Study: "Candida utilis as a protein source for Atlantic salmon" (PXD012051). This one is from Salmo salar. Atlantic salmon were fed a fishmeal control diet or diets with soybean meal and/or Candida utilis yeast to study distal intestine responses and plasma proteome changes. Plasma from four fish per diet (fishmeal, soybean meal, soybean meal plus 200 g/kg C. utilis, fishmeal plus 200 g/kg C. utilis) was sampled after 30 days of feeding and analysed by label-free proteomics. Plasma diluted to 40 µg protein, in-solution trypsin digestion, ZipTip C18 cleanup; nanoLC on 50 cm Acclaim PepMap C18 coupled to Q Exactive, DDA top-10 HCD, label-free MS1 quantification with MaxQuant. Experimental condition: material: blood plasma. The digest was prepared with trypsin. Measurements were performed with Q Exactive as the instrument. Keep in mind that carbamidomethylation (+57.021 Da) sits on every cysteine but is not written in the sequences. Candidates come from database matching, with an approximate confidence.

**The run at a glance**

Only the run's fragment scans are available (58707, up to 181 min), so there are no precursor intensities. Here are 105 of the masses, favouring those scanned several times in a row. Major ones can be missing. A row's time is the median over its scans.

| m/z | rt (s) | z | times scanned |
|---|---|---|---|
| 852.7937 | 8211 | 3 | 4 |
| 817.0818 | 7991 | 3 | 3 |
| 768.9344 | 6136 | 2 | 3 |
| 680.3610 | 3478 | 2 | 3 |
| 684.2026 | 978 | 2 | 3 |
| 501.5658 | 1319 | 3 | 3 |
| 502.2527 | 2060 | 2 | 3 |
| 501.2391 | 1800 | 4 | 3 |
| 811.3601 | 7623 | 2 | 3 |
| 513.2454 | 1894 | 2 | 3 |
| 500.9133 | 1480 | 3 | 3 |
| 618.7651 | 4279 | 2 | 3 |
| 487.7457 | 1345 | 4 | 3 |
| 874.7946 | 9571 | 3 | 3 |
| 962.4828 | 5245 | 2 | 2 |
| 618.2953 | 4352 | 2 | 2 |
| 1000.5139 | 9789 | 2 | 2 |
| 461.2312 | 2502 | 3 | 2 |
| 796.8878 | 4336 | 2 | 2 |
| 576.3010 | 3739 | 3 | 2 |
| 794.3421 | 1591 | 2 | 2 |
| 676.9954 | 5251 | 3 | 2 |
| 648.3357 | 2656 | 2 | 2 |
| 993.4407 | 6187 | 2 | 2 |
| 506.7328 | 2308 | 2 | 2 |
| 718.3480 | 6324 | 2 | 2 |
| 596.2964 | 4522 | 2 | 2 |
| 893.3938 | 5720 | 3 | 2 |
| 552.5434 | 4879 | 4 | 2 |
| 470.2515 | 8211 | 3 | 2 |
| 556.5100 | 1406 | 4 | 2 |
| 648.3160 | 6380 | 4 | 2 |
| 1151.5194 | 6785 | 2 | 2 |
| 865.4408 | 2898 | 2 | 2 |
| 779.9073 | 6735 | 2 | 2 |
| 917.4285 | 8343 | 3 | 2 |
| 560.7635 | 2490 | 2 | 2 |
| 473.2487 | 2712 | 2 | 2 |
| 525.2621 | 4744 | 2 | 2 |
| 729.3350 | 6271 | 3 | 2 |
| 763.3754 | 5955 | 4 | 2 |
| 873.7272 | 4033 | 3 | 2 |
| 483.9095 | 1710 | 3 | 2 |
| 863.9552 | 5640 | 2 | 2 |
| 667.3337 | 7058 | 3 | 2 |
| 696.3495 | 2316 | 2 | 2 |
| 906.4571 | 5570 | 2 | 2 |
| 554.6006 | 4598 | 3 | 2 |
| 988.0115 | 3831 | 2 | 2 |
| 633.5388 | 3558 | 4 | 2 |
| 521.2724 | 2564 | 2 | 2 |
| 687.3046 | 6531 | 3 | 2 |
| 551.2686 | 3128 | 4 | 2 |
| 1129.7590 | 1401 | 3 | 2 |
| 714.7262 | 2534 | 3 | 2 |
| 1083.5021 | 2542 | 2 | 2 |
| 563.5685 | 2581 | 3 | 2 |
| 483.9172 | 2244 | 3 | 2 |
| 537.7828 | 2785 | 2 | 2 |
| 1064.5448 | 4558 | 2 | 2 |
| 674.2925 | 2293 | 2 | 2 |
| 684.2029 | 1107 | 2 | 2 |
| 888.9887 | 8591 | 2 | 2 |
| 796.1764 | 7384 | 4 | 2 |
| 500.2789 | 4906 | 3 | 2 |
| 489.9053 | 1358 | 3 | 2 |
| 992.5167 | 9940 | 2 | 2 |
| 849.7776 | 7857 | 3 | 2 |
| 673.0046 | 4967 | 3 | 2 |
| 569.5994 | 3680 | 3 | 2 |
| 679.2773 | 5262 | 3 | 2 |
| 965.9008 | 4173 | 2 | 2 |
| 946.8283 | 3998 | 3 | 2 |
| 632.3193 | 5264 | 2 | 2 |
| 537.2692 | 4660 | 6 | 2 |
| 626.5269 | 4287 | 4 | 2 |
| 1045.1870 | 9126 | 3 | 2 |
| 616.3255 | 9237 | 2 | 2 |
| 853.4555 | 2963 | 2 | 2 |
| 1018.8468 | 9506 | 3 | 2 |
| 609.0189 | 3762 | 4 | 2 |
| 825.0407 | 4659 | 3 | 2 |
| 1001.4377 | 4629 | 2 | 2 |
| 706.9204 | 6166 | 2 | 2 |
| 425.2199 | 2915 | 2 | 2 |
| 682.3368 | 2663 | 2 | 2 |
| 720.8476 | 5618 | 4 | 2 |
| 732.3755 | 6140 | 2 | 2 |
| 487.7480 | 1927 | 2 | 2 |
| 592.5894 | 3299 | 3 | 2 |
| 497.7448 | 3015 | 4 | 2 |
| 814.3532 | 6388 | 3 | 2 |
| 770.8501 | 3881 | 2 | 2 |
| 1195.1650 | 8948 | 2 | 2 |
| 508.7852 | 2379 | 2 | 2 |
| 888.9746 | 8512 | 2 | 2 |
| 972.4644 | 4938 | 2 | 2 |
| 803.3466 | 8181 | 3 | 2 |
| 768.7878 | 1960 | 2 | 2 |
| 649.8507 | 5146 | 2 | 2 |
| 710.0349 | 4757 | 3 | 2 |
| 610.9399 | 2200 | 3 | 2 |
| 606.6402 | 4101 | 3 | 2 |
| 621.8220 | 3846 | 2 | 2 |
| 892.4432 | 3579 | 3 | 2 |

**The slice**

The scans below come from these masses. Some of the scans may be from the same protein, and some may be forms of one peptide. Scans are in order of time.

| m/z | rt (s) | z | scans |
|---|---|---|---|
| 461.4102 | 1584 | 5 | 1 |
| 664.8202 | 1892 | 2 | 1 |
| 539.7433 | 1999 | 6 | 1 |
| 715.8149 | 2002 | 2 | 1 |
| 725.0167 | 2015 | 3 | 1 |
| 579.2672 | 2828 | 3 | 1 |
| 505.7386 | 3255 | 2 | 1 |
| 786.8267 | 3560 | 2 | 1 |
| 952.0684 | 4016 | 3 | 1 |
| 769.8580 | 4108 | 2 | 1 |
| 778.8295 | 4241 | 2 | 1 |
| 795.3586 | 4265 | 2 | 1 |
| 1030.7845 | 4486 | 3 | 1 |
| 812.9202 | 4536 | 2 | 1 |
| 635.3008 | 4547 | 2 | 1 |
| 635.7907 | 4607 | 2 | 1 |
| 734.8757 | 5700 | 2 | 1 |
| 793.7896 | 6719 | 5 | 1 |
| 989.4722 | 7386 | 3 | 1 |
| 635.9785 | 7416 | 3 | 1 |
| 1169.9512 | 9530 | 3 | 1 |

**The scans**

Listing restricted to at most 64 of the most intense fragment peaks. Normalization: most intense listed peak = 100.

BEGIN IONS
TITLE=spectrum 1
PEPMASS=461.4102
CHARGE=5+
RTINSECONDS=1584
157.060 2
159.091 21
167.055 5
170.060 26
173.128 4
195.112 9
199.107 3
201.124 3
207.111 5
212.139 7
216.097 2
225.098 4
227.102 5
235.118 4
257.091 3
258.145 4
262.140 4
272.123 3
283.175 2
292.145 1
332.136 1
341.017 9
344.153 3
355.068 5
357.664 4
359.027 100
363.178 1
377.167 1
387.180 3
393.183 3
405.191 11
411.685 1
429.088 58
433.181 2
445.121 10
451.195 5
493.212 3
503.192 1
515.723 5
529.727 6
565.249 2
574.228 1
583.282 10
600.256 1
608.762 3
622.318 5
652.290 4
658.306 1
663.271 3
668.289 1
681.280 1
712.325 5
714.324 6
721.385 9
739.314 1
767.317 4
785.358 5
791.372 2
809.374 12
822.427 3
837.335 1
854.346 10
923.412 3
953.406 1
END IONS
Interpreted peaks:
ion	m/z
immonium W	159.091
y2	262.140
y5²⁺	292.145
y7²⁺	405.191
b9-NH3²⁺	529.727
b10-NH3²⁺	565.249
y5	583.282
b11-NH3²⁺	608.762
y6	712.325
b13-NH3²⁺	739.314
y7-H2O	791.372
y7	809.374
y8	923.412
Suggested sequence: WSSQSPHQHASFNPESHPDK
ID confidence: 90%

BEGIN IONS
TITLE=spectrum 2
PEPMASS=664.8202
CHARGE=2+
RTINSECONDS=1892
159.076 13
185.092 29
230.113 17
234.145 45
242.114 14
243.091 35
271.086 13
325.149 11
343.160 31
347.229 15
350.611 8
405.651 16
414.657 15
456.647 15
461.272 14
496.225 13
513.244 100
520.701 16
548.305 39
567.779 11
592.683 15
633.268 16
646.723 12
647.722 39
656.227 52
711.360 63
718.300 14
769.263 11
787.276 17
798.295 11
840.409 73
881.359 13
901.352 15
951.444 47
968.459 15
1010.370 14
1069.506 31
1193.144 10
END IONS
Interpreted peaks:
ion	m/z
b2	159.076
internal TQ	230.113
y2	234.145
b3-H2O	242.114
b4-H2O	343.160
y3	347.229
y4	461.272
y5	548.305
y6	711.360
y7	840.409
y8-NH3	951.444
y8	968.459
y9	1069.506
Suggested sequence: ASTTQEYSNLSK
ID confidence: 99%

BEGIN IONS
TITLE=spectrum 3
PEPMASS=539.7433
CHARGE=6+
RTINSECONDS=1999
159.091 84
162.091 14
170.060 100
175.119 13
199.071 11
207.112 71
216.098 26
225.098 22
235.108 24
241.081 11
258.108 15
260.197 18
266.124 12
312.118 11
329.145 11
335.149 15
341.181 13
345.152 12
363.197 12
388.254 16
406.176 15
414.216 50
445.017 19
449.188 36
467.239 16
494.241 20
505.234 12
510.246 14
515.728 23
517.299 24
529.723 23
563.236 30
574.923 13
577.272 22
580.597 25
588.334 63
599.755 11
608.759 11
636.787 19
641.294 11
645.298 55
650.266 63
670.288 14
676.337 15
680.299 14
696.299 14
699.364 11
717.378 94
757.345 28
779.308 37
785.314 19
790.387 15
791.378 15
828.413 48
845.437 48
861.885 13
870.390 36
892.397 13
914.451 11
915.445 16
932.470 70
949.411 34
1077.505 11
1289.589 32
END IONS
Interpreted peaks:
ion	m/z
immonium W	159.091
y1	175.119
y3²⁺	225.098
y2	335.149
internal PDK	341.181
y3	449.188
y13³⁺	505.234
b9-NH3²⁺	529.723
y4	563.236
y15³⁺	580.597
b11-NH3²⁺	608.759
y11-NH3²⁺	636.787
y11²⁺	645.298
y5	650.266
y13²⁺	757.345
y6	779.308
y15-NH3²⁺	861.885
y15²⁺	870.390
y7	892.397
y8	949.411
y9	1077.505
y11	1289.589
Suggested sequence: WSSQSPHQHASFNPESHPDKGLESNNCR
ID confidence: 90%

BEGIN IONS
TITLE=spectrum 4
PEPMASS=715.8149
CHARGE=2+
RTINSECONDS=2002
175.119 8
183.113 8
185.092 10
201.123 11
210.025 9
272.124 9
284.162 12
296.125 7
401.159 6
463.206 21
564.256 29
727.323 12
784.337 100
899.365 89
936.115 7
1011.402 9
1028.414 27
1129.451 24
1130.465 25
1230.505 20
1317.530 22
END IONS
Interpreted peaks:
ion	m/z
y1	175.119
b2-H2O	183.113
b2	201.123
b3-H2O	284.162
y3	463.206
y4	564.256
y5	727.323
y6	784.337
y7	899.365
y8-NH3	1011.402
y8	1028.414
y9	1129.451
y10	1230.505
y11	1317.530
Suggested sequence: ISTTEN[Deamidated]GYTCQR
ID confidence: 99%

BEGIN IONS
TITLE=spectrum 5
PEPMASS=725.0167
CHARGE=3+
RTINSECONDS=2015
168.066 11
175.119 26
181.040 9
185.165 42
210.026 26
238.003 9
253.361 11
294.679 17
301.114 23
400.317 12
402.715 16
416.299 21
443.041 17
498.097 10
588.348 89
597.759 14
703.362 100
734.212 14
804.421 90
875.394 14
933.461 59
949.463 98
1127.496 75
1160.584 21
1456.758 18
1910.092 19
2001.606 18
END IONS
Interpreted peaks:
ion	m/z
y1	175.119
a2	185.165
y5²⁺	294.679
y7²⁺	402.715
y3	416.299
y5	588.348
y7	804.421
y8	933.461
b12	1127.496
y11	1160.584
Suggested sequence: VIETHSGSSDGGLETDGDIKR
ID confidence: 90%

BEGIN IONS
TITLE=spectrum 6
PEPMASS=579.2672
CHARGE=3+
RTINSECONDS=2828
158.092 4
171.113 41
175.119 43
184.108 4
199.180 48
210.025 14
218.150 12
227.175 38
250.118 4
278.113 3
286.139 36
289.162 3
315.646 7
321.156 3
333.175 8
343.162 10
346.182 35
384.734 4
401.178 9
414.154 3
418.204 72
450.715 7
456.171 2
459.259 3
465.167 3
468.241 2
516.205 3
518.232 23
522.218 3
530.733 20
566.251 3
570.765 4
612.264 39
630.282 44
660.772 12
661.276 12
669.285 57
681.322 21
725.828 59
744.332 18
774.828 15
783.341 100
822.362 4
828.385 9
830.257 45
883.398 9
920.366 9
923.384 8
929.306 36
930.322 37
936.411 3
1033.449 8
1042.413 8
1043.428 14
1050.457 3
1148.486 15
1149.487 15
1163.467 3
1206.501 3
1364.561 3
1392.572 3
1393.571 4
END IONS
Interpreted peaks:
ion	m/z
y1-NH3	158.092
b2	171.113
y1	175.119
internal NY-CO	250.118
internal NY	278.113
b3	286.139
y5²⁺	315.646
internal DLN	343.162
y3-NH3	401.178
y3	418.204
y7²⁺	450.715
internal PDNE	456.171
y4-NH3	516.205
y8-NH3²⁺	522.218
y8²⁺	530.733
y9²⁺	612.264
y5	630.282
y10-NH3²⁺	660.772
y10-NH3²⁺+i	661.276
y10²⁺	669.285
y11²⁺	725.828
y6	744.332
y12-NH3²⁺	774.828
y12²⁺	783.341
y7-NH3	883.398
y8-NH3	1043.428
y9-NH3	1206.501
Suggested sequence: GLDLNYCRNPDNER
ID confidence: 99%

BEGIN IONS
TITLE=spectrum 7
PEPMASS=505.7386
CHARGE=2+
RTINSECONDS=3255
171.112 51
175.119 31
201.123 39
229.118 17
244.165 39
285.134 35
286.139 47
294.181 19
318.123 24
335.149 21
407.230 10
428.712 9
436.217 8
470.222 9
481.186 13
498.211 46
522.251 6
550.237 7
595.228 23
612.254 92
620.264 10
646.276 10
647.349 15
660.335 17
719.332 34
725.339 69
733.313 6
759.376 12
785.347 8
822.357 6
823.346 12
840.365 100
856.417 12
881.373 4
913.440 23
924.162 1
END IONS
Compared with scan 6, this peptide measures about 725.32 Da lighter. Recurring here: scan 6's b2, b3 and y1.
Interpreted peaks:
ion	m/z
b2	171.112
y1	175.119
internal LD-CO	201.123
internal LD	229.118
b3	286.139
y2-NH3	318.123
y2	335.149
y3-NH3	481.186
y3	498.211
y4-NH3	595.228
y4	612.254
y5	725.339
y6-H2O	822.357
y6-NH3	823.346
y6	840.365
Suggested sequence: GLDLNYCR
ID confidence: 99%

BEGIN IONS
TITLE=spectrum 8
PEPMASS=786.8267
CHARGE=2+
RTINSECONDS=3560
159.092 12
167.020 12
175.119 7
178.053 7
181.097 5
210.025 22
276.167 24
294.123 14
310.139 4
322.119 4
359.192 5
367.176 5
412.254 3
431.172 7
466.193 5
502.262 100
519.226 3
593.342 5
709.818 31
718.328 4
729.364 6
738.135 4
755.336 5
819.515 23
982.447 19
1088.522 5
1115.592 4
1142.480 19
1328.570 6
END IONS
Interpreted peaks:
ion	m/z
immonium W	159.092
y1	175.119
b2-CH4SO	181.097
y2	276.167
b3-CH4SO	367.176
b3	431.172
y4	502.262
y8	982.447
y9	1142.480
Suggested sequence: M[Oxidation]PWCYTTDPETR
ID confidence: 99%

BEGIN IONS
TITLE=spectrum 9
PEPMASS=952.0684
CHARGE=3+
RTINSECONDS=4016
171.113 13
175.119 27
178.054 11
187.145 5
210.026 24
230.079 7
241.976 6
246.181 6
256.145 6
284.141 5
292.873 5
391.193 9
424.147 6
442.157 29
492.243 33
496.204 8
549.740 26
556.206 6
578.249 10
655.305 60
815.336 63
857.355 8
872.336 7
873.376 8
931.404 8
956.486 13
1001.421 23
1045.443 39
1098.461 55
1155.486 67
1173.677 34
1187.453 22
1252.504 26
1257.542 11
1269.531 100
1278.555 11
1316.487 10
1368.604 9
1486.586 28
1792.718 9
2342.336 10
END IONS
Interpreted peaks:
ion	m/z
b2	171.113
y1	175.119
internal DN	230.079
internal PW-CO	256.145
internal PW	284.141
y3	391.193
internal PDND	442.157
y4	492.243
y8²⁺	549.740
y9²⁺	578.249
y5	655.305
y6	815.336
b8	931.404
y7	1001.421
b9	1045.443
y8	1098.461
y9	1155.486
y10-NH3	1252.504
b11	1257.542
y10	1269.531
y11	1368.604
b13	1486.586
y15-NH3	1792.718
Suggested sequence: GLESNNCRNPDNDVNGPWCYTTDR
ID confidence: 99%

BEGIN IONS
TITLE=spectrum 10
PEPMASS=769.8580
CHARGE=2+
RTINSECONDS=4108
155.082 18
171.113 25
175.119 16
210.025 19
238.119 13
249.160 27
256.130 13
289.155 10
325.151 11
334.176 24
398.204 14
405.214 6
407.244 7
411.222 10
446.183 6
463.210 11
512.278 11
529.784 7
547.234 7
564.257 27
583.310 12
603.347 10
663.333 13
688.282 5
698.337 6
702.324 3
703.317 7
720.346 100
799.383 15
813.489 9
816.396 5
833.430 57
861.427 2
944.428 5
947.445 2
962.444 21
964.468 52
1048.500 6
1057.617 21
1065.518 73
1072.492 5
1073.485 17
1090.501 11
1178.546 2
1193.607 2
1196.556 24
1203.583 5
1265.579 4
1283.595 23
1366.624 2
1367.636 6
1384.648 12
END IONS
Interpreted peaks:
ion	m/z
b2	155.082
internal LG	171.113
y1	175.119
b3-H2O	238.119
b3	256.130
b4-H2O	325.151
y3-NH3	446.183
y3	463.210
y4-NH3	547.234
y4	564.257
b7-H2O	688.282
y6-NH3	703.317
y6	720.346
y7	833.430
y8-NH3	947.445
y8	964.468
y9-NH3	1048.500
y9	1065.518
y10-H2O	1178.546
y10	1196.556
y11-H2O	1265.579
y11	1283.595
y12-H2O	1366.624
y12	1384.648
Suggested sequence: GPTSMTMLGVTCQR
ID confidence: 99%

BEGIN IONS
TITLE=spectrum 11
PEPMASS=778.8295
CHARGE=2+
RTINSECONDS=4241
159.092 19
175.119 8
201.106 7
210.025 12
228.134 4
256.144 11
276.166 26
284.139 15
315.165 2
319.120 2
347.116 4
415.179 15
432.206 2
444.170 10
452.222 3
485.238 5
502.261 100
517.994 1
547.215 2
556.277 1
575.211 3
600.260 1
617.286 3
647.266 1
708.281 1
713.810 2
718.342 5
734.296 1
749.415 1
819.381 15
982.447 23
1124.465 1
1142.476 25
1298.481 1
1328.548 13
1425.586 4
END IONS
Relative to scan 8, this peptide measures about 15.99 Da lighter. The peaks in common include that scan's y1, y2, y4, y8 and y9. Moved by the same mass: scan 8's b3 to 415.179.
Interpreted peaks:
ion	m/z
immonium W	159.092
y1	175.119
a2	201.106
internal PW-CO	256.144
y2	276.166
internal PW	284.139
internal WC-CO	319.120
internal WC	347.116
b3	415.179
internal PWC	444.170
y4-NH3	485.238
y4	502.261
a4	547.215
b4	575.211
y5-NH3	600.260
y5	617.286
internal PWCYT	708.281
y6	718.342
y7	819.381
y8	982.447
y9-H2O	1124.465
y9	1142.476
y10	1328.548
Suggested sequence: MPWCYTTDPETR
ID confidence: 99%

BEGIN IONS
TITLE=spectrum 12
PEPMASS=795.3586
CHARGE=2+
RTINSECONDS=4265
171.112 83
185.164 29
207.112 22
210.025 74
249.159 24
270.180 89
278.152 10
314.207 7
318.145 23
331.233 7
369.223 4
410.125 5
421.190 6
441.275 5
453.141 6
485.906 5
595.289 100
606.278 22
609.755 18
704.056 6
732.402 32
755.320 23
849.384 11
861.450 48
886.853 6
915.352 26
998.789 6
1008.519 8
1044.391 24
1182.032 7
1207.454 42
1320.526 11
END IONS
Interpreted peaks:
ion	m/z
b2	171.112
b3	270.180
y2	278.152
internal PGY	318.145
internal YEC	453.141
y5	595.289
y6	755.320
y7	915.352
y8	1044.391
y9	1207.454
y10	1320.526
Suggested sequence: AVVLYECCPGYMK
ID confidence: 99%

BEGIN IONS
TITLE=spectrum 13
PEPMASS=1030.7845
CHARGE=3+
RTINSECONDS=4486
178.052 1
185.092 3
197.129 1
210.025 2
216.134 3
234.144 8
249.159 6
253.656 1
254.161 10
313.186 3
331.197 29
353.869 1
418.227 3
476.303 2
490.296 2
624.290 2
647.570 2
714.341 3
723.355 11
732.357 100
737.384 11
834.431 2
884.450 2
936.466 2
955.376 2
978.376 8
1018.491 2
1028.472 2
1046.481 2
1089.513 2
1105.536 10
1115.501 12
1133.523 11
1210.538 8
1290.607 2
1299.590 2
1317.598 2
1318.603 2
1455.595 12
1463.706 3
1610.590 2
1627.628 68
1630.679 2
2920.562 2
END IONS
Interpreted peaks:
ion	m/z
internal SP	185.092
y2-H2O	216.134
y2	234.144
a2	249.159
internal PR	254.161
y3-H2O	313.186
y3	331.197
y4	418.227
y12-H2O²⁺	723.355
y12²⁺	732.357
y12	1463.706
b13-NH3	1610.590
b13	1627.628
Suggested sequence: YLEEDYCRNPDGDPRPWCFTTSPSK
ID confidence: 90%

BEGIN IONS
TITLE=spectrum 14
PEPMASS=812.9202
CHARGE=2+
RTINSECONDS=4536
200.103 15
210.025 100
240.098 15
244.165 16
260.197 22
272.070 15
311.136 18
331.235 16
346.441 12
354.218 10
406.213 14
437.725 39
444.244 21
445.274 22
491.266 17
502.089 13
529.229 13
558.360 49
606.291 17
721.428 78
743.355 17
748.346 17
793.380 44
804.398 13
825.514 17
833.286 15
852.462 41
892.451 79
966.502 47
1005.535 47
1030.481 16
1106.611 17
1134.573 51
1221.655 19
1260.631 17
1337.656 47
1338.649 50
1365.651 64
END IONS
Interpreted peaks:
ion	m/z
y2	260.197
y3	331.235
b8-H2O²⁺	437.725
y4	491.266
b7	793.380
parent-NH3²⁺	804.398
b8	892.451
b9	1005.535
b10	1134.573
a12	1337.656
a12+i	1338.649
b12	1365.651
Suggested sequence: REYSVGTVLECAIK
ID confidence: 90%

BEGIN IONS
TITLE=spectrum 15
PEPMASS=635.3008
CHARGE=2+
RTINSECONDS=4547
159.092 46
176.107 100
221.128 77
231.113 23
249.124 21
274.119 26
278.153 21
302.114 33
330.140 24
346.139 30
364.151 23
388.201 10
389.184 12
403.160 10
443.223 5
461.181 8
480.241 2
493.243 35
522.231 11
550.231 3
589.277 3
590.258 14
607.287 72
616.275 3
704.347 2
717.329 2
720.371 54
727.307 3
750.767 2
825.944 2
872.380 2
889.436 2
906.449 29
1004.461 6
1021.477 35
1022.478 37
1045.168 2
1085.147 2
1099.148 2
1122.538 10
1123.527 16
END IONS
Interpreted peaks:
ion	m/z
immonium W	159.092
a2	221.128
b2-H2O	231.113
b2	249.124
internal DW-CO	274.119
y2	278.153
internal DW	302.114
internal NSQ	330.140
b3-H2O	346.139
b3	364.151
y3-H2O	388.201
y3-NH3	389.184
internal TDW	403.160
internal INSQ	443.223
internal NSQM	461.181
y4	493.243
a4	522.231
b4	550.231
y5-H2O	589.277
y5-NH3	590.258
y5	607.287
y6	720.371
y7	906.449
y8	1021.477
y8+i	1022.478
Suggested sequence: FTDWINSQMK
ID confidence: 99%

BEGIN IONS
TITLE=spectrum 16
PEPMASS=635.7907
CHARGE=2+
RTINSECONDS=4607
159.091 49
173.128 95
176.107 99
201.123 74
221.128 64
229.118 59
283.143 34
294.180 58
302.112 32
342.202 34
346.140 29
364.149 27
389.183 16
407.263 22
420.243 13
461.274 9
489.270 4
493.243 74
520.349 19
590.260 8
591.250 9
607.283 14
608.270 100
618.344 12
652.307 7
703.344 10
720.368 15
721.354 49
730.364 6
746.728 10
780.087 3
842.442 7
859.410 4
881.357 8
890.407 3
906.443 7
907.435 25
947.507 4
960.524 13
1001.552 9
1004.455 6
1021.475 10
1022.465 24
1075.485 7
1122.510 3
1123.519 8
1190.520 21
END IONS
Relative to scan 15, this peptide measures about 0.98 Da heavier. Shared peaks include scan 15's b3 and y4. Moved by the same mass: that scan's y5 to 608.270, y6 to 721.354, y7 to 907.435, y8 to 1022.465.
Interpreted peaks:
ion	m/z
immonium W	159.091
internal IN[Deamidated]-CO	201.123
a2	221.128
internal IN[Deamidated]	229.118
internal DW	302.112
b3-H2O	346.140
b3	364.149
y3-NH3	389.183
y4	493.243
y5-H2O	590.260
y5-NH3	591.250
y5	608.270
y6-H2O	703.344
y6	721.354
y7-NH3	890.407
y7	907.435
y8-H2O	1004.455
y8	1022.465
y9	1123.519
Suggested sequence: FTDWIN[Deamidated]SQMK
ID confidence: 99%

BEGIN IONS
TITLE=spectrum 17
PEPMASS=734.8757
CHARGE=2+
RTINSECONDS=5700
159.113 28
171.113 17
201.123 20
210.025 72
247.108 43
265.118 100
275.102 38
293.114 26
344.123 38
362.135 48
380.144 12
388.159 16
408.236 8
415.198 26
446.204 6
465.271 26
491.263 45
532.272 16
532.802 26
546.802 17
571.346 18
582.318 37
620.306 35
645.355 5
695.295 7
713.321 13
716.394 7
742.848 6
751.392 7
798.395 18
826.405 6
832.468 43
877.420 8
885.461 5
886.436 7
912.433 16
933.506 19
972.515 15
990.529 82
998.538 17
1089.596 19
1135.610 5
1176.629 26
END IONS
Interpreted peaks:
ion	m/z
internal TV	201.123
a2	265.118
b2-H2O	275.102
b2	293.114
b3-H2O	362.135
b3	380.144
y4	491.263
y5	620.306
y8	933.506
y9-H2O	972.515
y9	990.529
y10	1089.596
y11	1176.629
Suggested sequence: EYSVGTVLECAIK
ID confidence: 90%

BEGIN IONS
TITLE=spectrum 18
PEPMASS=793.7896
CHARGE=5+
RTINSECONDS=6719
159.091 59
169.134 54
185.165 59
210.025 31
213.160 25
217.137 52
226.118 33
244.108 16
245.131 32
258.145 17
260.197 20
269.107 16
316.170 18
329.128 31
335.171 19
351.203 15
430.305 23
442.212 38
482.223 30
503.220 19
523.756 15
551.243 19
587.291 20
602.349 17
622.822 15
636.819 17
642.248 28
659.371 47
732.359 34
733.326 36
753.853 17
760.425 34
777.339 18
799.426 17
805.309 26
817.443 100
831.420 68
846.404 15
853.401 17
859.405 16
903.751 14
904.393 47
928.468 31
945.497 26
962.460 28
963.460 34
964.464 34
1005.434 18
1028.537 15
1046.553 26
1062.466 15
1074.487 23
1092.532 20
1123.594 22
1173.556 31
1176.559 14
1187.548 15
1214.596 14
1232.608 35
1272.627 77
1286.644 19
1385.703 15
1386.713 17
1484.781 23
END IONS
Interpreted peaks:
ion	m/z
immonium W	159.091
a2	185.165
b2	213.160
internal VTG	258.145
y2	260.197
internal PAC	329.128
internal VPPG	351.203
y4	430.305
internal LPAC	442.212
internal PPGTE	482.223
y6	602.349
y7	659.371
internal PEKDYV	732.359
y8	760.425
y9-H2O	799.426
y9	817.443
b15-NH3²⁺	831.420
y10-NH3	928.468
y10	945.497
y11-H2O	1028.537
y11	1046.553
b10	1123.594
y13-H2O	1214.596
y13	1232.608
b11	1286.644
b12	1385.703
b12+i	1386.713
b13	1484.781
Suggested sequence: VLPACLPEKDYVVPPGTECYVTGWGETQGTGGDGLLK via the M+1 peak
ID confidence: 90%

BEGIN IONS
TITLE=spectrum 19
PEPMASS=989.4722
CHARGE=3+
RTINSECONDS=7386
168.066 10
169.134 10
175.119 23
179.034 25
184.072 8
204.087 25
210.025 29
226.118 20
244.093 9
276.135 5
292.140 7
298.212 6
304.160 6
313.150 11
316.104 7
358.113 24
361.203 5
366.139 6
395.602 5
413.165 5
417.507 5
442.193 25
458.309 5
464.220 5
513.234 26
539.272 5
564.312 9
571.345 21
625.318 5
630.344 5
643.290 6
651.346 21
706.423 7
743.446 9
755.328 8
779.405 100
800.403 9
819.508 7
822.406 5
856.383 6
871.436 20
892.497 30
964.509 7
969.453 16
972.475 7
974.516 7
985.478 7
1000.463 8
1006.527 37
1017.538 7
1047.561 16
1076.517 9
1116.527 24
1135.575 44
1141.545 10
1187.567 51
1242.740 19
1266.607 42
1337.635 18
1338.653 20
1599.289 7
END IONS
Interpreted peaks:
ion	m/z
y1	175.119
internal QP	226.118
internal NE	244.093
internal PGH	292.140
y2	304.160
internal PTN	313.150
internal PTNE	442.193
y4	564.312
y5	651.346
b7	755.328
y7	779.405
b8	856.383
y8	892.497
b9	969.453
y9	1006.527
b10	1116.527
y10	1135.575
b11	1187.567
y11	1266.607
y12	1337.635
Suggested sequence: MGQPGHFTLFAPTNEAMENLGASFLER via the M+1 peak
ID confidence: 95%

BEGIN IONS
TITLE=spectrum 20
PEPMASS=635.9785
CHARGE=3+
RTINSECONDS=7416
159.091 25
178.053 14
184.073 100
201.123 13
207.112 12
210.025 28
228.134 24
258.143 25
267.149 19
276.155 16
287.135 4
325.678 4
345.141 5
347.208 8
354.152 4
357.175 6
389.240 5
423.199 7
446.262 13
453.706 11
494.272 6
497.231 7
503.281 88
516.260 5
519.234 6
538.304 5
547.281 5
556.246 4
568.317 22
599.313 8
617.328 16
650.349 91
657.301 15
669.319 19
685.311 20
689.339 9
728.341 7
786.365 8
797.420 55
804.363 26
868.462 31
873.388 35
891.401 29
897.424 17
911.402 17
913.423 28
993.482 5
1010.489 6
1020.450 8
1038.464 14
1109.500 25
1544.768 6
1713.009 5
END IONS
Interpreted peaks:
ion	m/z
a2	207.112
internal GGL	228.134
y2-H2O	258.143
y2	276.155
y6²⁺	325.678
internal GGLE	357.175
y3	389.240
internal HGLD	423.199
y4	446.262
y5	503.281
b4	519.234
y6	650.349
b6	689.339
b7-H2O	786.365
y7	797.420
b7	804.363
y8	868.462
b8-H2O	873.388
b8	891.401
b9-H2O	1020.450
b9	1038.464
b10	1109.500
Suggested sequence: FSFHGLDSFAFFGGLEK
ID confidence: 99%

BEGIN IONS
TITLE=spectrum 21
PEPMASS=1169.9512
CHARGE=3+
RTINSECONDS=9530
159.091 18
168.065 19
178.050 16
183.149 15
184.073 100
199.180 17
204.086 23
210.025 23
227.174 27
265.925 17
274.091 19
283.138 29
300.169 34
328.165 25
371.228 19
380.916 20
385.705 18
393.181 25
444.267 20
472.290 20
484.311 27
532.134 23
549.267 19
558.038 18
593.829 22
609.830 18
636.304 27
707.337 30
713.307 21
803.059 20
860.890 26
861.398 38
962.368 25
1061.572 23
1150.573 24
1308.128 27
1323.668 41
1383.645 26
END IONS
Interpreted peaks:
ion	m/z
y3	393.181
b5	484.311
y5	549.267
y6	636.304
y7	707.337
y11	1061.572
Suggested sequence: VITAVGNTIKDILEVNEDLSSFSAVALASGVMDK via the M+1 peak
ID confidence: 55%

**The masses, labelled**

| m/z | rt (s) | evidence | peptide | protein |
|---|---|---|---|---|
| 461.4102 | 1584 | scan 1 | WSSQSPHQHASFNPESHPDK | plg |
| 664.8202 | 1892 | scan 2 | ASTTQEYSNLSK | postna |
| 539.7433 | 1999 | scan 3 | WSSQSPHQHASFNPESHPDKGLESNNCR | plg |
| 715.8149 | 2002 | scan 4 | ISTTEN[Deamidated]GYTCQR | plg |
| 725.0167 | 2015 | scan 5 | VIETHSGSSDGGLETDGDIKR | postna |
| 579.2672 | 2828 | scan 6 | GLDLNYCRNPDNER | plg |
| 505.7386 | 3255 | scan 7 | GLDLNYCR | plg |
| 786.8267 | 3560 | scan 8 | M[Oxidation]PWCYTTDPETR | plg |
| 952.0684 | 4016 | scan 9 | GLESNNCRNPDNDVNGPWCYTTDR | plg |
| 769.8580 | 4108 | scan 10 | GPTSMTMLGVTCQR | plg |
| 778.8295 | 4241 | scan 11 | MPWCYTTDPETR | plg |
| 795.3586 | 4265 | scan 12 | AVVLYECCPGYMK | postna |
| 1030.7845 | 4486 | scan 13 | YLEEDYCRNPDGDPRPWCFTTSPSK | plg |
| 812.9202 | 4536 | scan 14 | REYSVGTVLECAIK | plg |
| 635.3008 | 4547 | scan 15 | FTDWINSQMK | plg |
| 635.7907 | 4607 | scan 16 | FTDWIN[Deamidated]SQMK | plg |
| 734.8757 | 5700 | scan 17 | EYSVGTVLECAIK | plg |
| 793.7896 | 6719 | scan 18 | VLPACLPEKDYVVPPGTECYVTGWGETQGTGGDGLLK via the M+1 peak | plg |
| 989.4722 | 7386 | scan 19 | MGQPGHFTLFAPTNEAMENLGASFLER via the M+1 peak | postna |
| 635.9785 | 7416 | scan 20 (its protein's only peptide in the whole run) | FSFHGLDSFAFFGGLEK | PNBA (rests on one peptide) |
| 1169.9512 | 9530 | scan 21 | VITAVGNTIKDILEVNEDLSSFSAVALASGVMDK via the M+1 peak (uncertain) | postna, if the peptide is right |

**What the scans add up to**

- Scans 1, 3, 4, 6, 7, 8, 9, 10, 11, 13, 14, 15, 16, 17 and 18: 13 peptides of Plasminogen (plg, A0A1S3S8H0). These scans cover residues 38-51, 196-207, 227-251, 317-342, 487-544, 675-711 and 793-802 of its 805 residues.
- Scans 2, 5, 12 and 19: 4 peptides of Periostin isoform X1 (postna, A0ABM3CHZ7). These scans cover residues 73-85, 110-121, 263-289 and 783-803 of its 945 residues. Scan 21 may belong here too.